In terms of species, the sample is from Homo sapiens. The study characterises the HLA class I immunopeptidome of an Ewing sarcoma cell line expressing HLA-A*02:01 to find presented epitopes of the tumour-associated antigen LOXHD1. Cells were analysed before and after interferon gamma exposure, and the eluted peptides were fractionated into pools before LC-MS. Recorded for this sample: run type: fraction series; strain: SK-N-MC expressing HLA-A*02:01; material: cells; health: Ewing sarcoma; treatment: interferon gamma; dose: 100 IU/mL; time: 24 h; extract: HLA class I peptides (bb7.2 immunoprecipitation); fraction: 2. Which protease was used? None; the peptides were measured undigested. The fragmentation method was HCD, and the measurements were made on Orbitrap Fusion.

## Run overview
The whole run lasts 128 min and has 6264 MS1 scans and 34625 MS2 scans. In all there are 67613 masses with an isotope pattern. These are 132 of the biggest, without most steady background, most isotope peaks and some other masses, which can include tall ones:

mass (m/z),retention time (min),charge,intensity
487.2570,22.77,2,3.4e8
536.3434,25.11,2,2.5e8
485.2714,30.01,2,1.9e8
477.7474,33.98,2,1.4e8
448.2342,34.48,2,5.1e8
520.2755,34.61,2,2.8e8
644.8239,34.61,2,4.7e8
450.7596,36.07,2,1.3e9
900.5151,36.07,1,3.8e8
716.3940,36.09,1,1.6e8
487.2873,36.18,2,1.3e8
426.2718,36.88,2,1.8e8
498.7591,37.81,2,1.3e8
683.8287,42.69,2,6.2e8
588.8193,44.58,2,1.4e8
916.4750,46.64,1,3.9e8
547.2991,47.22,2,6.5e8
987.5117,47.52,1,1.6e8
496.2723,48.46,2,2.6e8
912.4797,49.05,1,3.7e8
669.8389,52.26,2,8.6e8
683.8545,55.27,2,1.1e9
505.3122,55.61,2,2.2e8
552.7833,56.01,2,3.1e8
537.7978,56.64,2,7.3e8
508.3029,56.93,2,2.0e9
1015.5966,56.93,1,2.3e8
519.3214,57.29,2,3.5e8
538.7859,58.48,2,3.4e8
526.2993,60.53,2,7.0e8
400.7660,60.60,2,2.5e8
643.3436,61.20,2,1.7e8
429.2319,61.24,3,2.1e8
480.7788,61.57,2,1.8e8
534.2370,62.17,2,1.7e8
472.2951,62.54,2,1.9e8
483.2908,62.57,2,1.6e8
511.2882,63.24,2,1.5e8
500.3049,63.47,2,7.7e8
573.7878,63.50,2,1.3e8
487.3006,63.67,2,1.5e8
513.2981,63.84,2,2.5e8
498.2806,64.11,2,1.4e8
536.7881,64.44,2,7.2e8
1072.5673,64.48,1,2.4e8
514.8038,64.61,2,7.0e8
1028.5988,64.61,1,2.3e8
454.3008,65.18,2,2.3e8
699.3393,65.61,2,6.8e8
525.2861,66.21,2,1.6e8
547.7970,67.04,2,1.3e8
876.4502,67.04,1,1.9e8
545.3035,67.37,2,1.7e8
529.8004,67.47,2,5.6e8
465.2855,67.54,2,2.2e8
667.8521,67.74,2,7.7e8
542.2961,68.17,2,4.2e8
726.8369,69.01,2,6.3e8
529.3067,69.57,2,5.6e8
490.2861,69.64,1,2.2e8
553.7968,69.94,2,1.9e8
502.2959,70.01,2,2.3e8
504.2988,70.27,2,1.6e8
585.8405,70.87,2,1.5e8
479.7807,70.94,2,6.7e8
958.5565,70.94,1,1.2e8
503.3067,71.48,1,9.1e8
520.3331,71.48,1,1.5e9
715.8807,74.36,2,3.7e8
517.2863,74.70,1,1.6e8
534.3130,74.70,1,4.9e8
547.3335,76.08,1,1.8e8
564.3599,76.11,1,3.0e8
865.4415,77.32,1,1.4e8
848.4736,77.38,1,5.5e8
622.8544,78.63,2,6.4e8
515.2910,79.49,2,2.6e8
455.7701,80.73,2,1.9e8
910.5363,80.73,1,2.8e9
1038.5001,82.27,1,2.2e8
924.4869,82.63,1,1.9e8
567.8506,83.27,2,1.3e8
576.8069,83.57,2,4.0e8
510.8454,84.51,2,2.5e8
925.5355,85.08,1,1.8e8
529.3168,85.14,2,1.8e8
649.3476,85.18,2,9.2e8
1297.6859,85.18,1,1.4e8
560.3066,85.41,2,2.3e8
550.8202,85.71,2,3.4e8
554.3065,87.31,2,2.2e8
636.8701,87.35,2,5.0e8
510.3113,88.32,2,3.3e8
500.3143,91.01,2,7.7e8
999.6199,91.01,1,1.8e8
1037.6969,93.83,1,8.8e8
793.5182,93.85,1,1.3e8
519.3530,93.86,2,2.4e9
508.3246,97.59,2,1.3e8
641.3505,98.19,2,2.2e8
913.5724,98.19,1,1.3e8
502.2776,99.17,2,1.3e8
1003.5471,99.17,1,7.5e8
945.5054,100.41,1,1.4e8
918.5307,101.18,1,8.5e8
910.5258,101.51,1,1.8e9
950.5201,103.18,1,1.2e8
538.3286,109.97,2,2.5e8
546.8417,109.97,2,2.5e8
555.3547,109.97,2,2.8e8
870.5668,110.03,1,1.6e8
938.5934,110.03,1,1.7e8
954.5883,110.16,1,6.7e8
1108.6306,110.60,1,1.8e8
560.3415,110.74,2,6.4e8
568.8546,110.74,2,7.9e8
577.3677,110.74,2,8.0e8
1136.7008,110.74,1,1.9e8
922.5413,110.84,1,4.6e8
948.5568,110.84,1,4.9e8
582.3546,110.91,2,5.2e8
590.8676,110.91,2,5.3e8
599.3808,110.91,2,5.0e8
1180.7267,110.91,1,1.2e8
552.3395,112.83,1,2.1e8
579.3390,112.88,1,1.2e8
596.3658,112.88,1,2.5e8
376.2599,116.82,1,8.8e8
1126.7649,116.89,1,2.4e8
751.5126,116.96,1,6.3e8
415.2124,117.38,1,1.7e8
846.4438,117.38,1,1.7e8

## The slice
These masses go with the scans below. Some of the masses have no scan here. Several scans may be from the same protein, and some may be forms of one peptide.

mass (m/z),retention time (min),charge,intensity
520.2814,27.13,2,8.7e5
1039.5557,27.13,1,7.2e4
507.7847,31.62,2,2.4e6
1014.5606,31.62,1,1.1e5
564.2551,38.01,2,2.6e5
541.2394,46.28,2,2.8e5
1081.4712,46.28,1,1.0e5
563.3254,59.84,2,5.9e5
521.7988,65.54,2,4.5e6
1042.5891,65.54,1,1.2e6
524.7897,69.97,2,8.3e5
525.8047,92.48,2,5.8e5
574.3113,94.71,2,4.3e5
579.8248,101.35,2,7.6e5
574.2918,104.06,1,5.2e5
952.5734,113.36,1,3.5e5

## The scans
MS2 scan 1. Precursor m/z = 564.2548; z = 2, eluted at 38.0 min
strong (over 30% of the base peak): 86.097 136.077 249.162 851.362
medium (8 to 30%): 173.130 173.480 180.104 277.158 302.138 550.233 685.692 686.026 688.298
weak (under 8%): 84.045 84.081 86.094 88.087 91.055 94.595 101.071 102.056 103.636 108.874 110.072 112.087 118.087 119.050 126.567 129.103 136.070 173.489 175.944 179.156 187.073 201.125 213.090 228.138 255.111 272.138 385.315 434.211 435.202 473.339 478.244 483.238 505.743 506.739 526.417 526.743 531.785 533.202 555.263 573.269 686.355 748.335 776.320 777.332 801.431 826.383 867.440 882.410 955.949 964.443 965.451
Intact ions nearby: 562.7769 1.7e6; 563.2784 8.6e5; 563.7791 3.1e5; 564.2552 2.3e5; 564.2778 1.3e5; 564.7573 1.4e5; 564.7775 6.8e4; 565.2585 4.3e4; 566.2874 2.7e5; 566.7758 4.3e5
Matched peaks: 302.138 y3 +PEG, 573.269 y5 +RD, 688.298 y6 +D, 851.362 y7 +Y, 964.443 y8 +I, 277.158 b2 +YI, 826.383 b6, 526.743 b8++ +PE, 187.073 y2-H2O, 555.263 y5-H2O, 249.162 a2, 213.090 int. DP, 272.138 int. DR, 435.202 int. YDR, 550.233 int. YDRD, 84.045 imm(E-H2O), 86.097 imm(L/I), 102.056 imm(E), 112.087 imm(R-NH3), 136.077 imm(Y), 965.451 y8 M+1
Interpretation: YIYDRDPEG (very strong, 99%)
Source protein: Cysteine-rich protein 2 (CRIP2, P52943)

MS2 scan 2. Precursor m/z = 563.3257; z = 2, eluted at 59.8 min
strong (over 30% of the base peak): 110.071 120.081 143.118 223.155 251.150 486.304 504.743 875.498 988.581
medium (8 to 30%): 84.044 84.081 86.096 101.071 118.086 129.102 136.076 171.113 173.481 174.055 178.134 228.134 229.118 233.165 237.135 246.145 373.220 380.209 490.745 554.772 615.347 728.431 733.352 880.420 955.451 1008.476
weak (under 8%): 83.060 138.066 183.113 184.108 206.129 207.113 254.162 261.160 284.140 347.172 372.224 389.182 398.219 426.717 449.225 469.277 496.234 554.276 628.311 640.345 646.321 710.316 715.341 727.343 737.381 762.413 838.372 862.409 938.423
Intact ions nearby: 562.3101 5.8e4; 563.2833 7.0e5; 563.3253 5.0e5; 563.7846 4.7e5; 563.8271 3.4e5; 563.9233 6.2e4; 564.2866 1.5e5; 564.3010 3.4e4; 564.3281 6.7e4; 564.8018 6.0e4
Matched peaks: 486.304 y4, 615.347 y5 +E, 728.431 y6 +I, 875.498 y7 +F, 988.581 y8 +L, 251.150 b2 +HL, 398.219 b3 +F, 640.345 b5 +IE, 372.224 y3-NH3, 469.277 y4-NH3, 380.209 b3-H2O, 223.155 a2, 233.165 int. LF-CO, 254.162 int. PR, 261.160 int. LF, 84.044 imm(E-H2O), 86.096 imm(L/I), 110.071 imm(H), 120.081 imm(F)
Interpretation: HLFIEPRTI (very strong, 99%)
Source protein: Gem-associated protein 5 (GEMIN5, Q8TEQ6)

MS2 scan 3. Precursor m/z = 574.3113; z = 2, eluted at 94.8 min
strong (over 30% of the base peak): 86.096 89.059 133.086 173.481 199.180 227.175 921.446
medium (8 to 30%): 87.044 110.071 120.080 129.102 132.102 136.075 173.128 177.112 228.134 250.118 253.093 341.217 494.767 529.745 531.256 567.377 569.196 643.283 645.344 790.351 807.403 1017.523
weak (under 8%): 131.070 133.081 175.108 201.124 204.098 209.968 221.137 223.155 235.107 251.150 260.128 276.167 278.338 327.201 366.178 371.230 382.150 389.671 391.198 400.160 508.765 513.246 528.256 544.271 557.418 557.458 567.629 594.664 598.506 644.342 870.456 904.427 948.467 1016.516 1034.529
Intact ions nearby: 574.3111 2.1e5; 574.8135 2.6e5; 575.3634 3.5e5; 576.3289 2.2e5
Matched peaks: 132.102 y1 +L, 531.256 y4 +HDF, 644.342 y5 +L, 807.403 y6 +Y, 921.446 y7 +N, 1034.529 y8 +L, 227.175 b2 +LL, 341.217 b3 +N, 1016.516 b8, 508.765 b8++, 513.246 y4-H2O, 904.427 y7-NH3, 199.180 a2, 223.155 int. LH-CO, 228.134 int. LN, 251.150 int. LH, 253.093 int. HD, 366.178 int. LHD, 391.198 int. LNY, 400.160 int. HDF, 528.256 int. NYLH, 86.096 imm(L/I), 110.071 imm(H), 120.080 imm(F), 136.075 imm(Y)
Interpretation: LLNYLHDFL (very strong, 99%)
Source protein: Mortality factor 4-like protein 1 (MORF4L1, Q9UBU8)

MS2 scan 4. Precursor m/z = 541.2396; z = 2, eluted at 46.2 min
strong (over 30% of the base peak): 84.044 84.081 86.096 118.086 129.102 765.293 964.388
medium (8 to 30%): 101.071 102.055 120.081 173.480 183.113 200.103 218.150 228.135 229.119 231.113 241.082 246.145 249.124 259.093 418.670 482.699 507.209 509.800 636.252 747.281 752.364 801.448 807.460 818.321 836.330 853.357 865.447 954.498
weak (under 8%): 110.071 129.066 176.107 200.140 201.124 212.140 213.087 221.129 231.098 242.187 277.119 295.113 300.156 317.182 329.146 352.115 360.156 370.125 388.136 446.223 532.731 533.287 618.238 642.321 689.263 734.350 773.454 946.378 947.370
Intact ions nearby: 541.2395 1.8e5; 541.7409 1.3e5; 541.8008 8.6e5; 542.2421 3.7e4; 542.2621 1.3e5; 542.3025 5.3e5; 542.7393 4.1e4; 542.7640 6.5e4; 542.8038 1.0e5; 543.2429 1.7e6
Matched peaks: 118.086 y1 +V, 246.145 y2 +Q, 317.182 y3 +A, 446.223 y4 +E, 249.124 b2 +FT, 507.209 b4 +EE, 636.252 b5 +E, 765.293 b6 +E, 836.330 b7 +A, 964.388 b8 +Q, 228.135 y2-H2O, 229.119 y2-NH3, 300.156 y3-NH3, 231.113 b2-H2O, 360.156 b3-H2O, 618.238 b5-H2O, 747.281 b6-H2O, 818.321 b7-H2O, 946.378 b8-H2O, 947.370 b8-NH3, 221.129 a2, 532.731 precursor-NH3++, 329.146 int. EAQ, 370.125 int. EEE-H2O, 388.136 int. EEE, 84.044 imm(E-H2O), 101.071 imm(Q), 102.055 imm(E), 120.081 imm(F)
Interpretation: FTEEEEAQV (very strong, 99%)
Source protein: S-phase kinase-associated protein 1 (SKP1, P63208)
Likely also present: KM[Oxidation]FESILKA [z=2] - 218.150 y2, 752.364 b6, 807.460 y7, 865.447 b7, 954.498 y8

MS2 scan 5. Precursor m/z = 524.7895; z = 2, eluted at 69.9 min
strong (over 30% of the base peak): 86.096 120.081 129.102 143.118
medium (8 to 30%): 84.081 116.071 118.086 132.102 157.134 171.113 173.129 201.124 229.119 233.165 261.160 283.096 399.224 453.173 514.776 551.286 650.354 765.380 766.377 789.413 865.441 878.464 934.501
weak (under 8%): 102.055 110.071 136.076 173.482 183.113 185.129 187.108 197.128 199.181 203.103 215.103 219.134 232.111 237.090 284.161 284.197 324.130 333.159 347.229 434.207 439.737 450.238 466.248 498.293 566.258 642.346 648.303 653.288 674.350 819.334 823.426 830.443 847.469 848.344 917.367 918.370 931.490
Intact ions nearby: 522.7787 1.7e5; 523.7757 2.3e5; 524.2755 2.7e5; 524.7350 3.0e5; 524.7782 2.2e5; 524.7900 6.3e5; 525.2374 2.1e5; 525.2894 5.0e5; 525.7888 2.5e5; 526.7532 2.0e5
Matched peaks: 118.086 y1 +V, 219.134 y2 +T, 347.229 y3 +K, 450.238 y4 +C, 551.286 y5 +T, 650.354 y6 +V, 765.380 y7 +D, 878.464 y8 +L, 439.737 y8++, 171.113 b2 +GL, 284.197 b3 +L, 399.224 b4 +D, 498.293 b5 +V, 830.443 b8 +TCK, 931.490 b9 +T, 466.248 b9++, 201.124 y2-H2O, 143.118 a2, 187.108 int. DV-CO, 215.103 int. DV, 229.119 int. LD, 232.111 int. CK, 333.159 int. TCK, 434.207 int. TCKT, 84.081 imm(K-NH3), 86.096 imm(L/I)
Interpretation: GLLDVTCKTV (very strong, 99%)
Source protein: S-phase kinase-associated protein 1 (SKP1, P63208)

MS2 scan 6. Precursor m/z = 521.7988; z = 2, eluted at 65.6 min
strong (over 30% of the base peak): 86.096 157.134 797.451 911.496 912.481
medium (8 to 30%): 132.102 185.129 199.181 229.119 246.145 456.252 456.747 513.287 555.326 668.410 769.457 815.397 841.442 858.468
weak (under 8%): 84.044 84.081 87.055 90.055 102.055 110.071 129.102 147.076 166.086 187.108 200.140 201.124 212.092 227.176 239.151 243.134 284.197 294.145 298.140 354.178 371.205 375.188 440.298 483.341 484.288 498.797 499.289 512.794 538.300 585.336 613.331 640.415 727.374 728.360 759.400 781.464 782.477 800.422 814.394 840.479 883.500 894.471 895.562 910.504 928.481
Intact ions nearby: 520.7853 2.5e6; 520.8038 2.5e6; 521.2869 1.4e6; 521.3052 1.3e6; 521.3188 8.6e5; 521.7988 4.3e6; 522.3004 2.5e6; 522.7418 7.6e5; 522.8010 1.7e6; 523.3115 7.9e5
Matched peaks: 132.102 y1 +L, 246.145 y2 +N, 375.188 y3 +E, 759.400 y6 +RDL, 858.468 y7 +V, 185.129 b2 +AI, 284.197 b3 +V, 440.298 b4 +R, 555.326 b5 +D, 668.410 b6 +L, 797.451 b7 +E, 911.496 b8 +N, 456.252 b8++, 229.119 y2-NH3, 841.442 y7-NH3, 538.300 b5-NH3, 894.471 b8-NH3, 157.134 a2, 640.415 a6, 769.457 a7, 883.500 a8, 512.794 precursor-H2O++, 513.287 precursor-NH3++, 243.134 int. LE, 371.205 int. VRD, 484.288 int. IVRD, 84.044 imm(E-H2O), 86.096 imm(L/I), 87.055 imm(N), 102.055 imm(E)
Interpretation: AIVRDLENL (very strong, 99%)
Source protein: Small ribosomal subunit protein bS6m (MRPS6, P82932)

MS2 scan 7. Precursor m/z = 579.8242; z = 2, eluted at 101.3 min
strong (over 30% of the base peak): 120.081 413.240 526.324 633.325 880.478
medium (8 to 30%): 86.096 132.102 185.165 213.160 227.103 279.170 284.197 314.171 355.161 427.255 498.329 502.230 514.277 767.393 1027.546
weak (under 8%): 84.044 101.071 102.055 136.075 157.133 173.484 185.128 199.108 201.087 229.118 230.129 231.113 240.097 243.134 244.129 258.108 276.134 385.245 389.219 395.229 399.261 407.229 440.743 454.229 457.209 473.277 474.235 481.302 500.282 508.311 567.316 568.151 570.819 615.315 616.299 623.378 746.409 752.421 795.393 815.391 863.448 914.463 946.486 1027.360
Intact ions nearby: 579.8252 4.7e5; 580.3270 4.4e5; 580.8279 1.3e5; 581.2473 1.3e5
Matched peaks: 132.102 y1 +L, 279.170 y2 +F, 407.229 y3 +Q, 633.325 y5 +PE, 746.409 y6 +I, 946.486 y8 +AE, 213.160 b2 +VL, 284.197 b3 +A, 413.240 b4 +E, 526.324 b5 +I, 623.378 b6 +P, 752.421 b7 +E, 880.478 b8 +Q, 1027.546 b9 +F, 389.219 y3-H2O, 615.315 y5-H2O, 616.299 y5-NH3, 395.229 b4-H2O, 508.311 b5-H2O, 863.448 b8-NH3, 185.165 a2, 385.245 a4, 498.329 a5, 570.819 precursor-H2O++, 157.133 int. LA-CO, 185.128 int. LA, 199.108 int. PE-CO, 201.087 int. AE, 227.103 int. PE, 240.097 int. EQ-H2O, 243.134 int. EI, 258.108 int. EQ, 276.134 int. QF, 314.171 int. LAE, 355.161 int. PEQ, 427.255 int. LAEI, 502.230 int. PEQF, 84.044 imm(E-H2O), 86.096 imm(L/I), 101.071 imm(Q), 102.055 imm(E), 120.081 imm(F)
Interpretation: VLAEIPEQFL (very strong, 99%)
Source protein: Copine-8 (CPNE8, Q86YQ8)

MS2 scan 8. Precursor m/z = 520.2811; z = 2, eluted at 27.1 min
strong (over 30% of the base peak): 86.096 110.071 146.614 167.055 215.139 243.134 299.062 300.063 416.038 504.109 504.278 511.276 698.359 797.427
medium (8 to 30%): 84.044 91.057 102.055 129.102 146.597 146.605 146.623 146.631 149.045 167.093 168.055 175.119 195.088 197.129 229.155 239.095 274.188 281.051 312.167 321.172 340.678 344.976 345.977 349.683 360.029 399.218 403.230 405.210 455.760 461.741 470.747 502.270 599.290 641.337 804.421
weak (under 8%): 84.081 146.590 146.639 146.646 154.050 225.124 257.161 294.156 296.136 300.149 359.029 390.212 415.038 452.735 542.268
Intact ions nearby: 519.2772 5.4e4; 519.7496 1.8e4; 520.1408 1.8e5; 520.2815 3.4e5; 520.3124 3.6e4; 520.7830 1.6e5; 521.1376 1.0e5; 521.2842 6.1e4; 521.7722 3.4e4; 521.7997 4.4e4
Matched peaks: 274.188 y2 +RV, 403.230 y3 +E, 504.278 y4 +T, 641.337 y5 +H, 321.172 y5++, 698.359 y6 +G, 349.683 y6++, 797.427 y7 +V, 455.760 y8++ +L, 243.134 b2 +EL, 461.741 b8++, 257.161 y2-NH3, 312.167 y5-H2O++, 340.678 y6-H2O++, 390.212 y7-H2O++, 225.124 b2-H2O, 452.735 b8-H2O++, 102.055 a1, 215.139 a2, 511.276 precursor-H2O++, 167.093 int. GH-CO, 195.088 int. GH, 294.156 int. VGH, 296.136 int. GHT, 84.044 imm(E-H2O), 86.096 imm(L/I), 110.071 imm(H)
Interpretation: ELVGHTERV (very strong, 99%)
Source protein: Gem-associated protein 5 (GEMIN5, Q8TEQ6)

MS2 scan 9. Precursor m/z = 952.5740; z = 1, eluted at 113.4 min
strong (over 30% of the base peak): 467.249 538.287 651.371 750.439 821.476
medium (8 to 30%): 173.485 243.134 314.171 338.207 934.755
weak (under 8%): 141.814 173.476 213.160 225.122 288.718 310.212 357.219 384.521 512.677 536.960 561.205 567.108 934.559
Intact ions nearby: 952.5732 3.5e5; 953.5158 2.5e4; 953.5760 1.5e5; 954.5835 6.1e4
Matched peaks: 225.122 b2 +[Gln->pyro-Glu]-QL, 338.207 b3 +L, 467.249 b4 +E, 538.287 b5 +A, 651.371 b6 +L, 750.439 b7 +V, 821.476 b8 +A, 310.212 a3, 934.559 precursor-H2O, 213.160 int. LV, 243.134 int. LE, 314.171 int. LEA
Interpretation: [Gln->pyro-Glu]-QLLEALVAL (very strong, 99%)
Source protein: Zinc finger C3H1 domain-containing protein (ZFC3H1, O60293)

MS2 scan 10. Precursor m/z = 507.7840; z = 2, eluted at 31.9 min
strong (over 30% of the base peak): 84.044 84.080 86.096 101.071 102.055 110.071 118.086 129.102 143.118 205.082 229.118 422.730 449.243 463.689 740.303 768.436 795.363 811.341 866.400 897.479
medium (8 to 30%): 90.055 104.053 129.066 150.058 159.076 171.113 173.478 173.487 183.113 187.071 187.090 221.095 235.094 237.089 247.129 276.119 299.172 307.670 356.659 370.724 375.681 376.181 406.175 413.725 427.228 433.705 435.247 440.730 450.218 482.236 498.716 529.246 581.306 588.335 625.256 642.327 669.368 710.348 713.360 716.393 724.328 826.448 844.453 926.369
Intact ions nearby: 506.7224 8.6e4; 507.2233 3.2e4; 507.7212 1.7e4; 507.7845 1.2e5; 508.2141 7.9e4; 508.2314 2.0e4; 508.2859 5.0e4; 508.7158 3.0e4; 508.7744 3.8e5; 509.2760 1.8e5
Matched peaks: 118.086 y1 +V, 247.129 y2 +E, 588.335 y5 +KNV, 716.393 y6 +Q, 844.453 y7 +Q, 422.730 y7++, 171.113 b2 +GL, 299.172 b3 +Q, 427.228 b4 +Q, 669.368 b6 +KN, 768.436 b7 +V, 897.479 b8 +E, 449.243 b8++, 229.118 y2-H2O, 826.448 y7-H2O, 413.725 y7-H2O++, 440.730 b8-NH3++, 143.118 a2, 84.044 imm(E-H2O), 84.080 imm(K-NH3), 86.096 imm(L/I), 101.071 imm(Q), 102.055 imm(E)
Interpretation: GLQQKNVEV (very strong, 99%)
Source protein: Mortality factor 4-like protein 1 (MORF4L1, Q9UBU8)

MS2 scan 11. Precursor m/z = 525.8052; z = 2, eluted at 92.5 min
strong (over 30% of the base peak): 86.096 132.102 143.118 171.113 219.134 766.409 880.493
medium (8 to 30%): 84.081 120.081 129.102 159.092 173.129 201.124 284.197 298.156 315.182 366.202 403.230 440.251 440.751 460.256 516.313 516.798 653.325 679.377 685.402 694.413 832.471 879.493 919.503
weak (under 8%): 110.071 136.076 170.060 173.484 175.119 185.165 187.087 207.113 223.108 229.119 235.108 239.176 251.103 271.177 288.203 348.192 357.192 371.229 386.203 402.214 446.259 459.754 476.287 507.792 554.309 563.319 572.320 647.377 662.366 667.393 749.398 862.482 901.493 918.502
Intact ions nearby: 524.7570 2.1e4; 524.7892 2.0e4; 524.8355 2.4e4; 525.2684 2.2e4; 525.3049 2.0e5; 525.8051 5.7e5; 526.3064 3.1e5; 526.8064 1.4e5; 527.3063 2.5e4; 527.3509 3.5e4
Matched peaks: 132.102 y1 +L, 219.134 y2 +S, 366.202 y3 +F, 694.413 y6 +KSI, 880.493 y7 +W, 440.751 y7++, 171.113 b2 +AV, 357.192 b3 +W, 572.320 b5 +KS, 685.402 b6 +I, 832.471 b7 +F, 919.503 b8 +S, 460.256 b8++, 201.124 y2-H2O, 348.192 y3-H2O, 862.482 y7-H2O, 554.309 b5-H2O, 667.393 b6-H2O, 901.493 b8-H2O, 143.118 a2, 516.798 precursor-H2O++, 207.113 int. FS-CO, 235.108 int. FS, 315.182 int. WK, 402.214 int. WKS, 476.287 int. KSIF, 84.081 imm(K-NH3), 86.096 imm(L/I), 120.081 imm(F), 159.092 imm(W)
Interpretation: AVWKSIFSL (very strong, 99%)
Source protein: Gem-associated protein 5 (GEMIN5, Q8TEQ6)

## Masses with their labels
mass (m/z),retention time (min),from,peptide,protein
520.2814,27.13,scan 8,ELVGHTERV,GEMIN5
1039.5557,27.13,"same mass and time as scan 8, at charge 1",ELVGHTERV,GEMIN5
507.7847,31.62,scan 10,GLQQKNVEV,MORF4L1
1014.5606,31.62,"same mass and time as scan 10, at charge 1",GLQQKNVEV,MORF4L1
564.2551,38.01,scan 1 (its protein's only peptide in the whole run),YIYDRDPEG,CRIP2 (rests on one peptide)
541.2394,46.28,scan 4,FTEEEEAQV,SKP1
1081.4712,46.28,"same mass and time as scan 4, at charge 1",FTEEEEAQV,SKP1
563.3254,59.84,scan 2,HLFIEPRTI,GEMIN5
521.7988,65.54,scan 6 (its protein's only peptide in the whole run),AIVRDLENL,MRPS6 (rests on one peptide)
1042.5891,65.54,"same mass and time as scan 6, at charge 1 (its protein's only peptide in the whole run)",AIVRDLENL,MRPS6 (rests on one peptide)
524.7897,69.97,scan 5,GLLDVTCKTV,SKP1
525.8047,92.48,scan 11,AVWKSIFSL,GEMIN5
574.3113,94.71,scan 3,LLNYLHDFL,MORF4L1
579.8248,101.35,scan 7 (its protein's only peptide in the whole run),VLAEIPEQFL,CPNE8 (rests on one peptide)
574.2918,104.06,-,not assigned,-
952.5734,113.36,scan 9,[Gln->pyro-Glu]-QLLEALVAL,ZFC3H1

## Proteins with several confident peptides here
- Scans 2, 8 and 11: 3 peptides of Gem-associated protein 5 (GEMIN5, Q8TEQ6). These scans cover residues 59-67, 146-154 and 1162-1170 of its 1508 residues.
- Scans 3 and 10: 2 peptides of Mortality factor 4-like protein 1 (MORF4L1, Q9UBU8). These scans cover residues 139-147 and 326-334 of its 362 residues.
- Scans 4 and 5: 2 peptides of S-phase kinase-associated protein 1 (SKP1, P63208). These scans cover residues 114-123 and 145-153 of its 163 residues.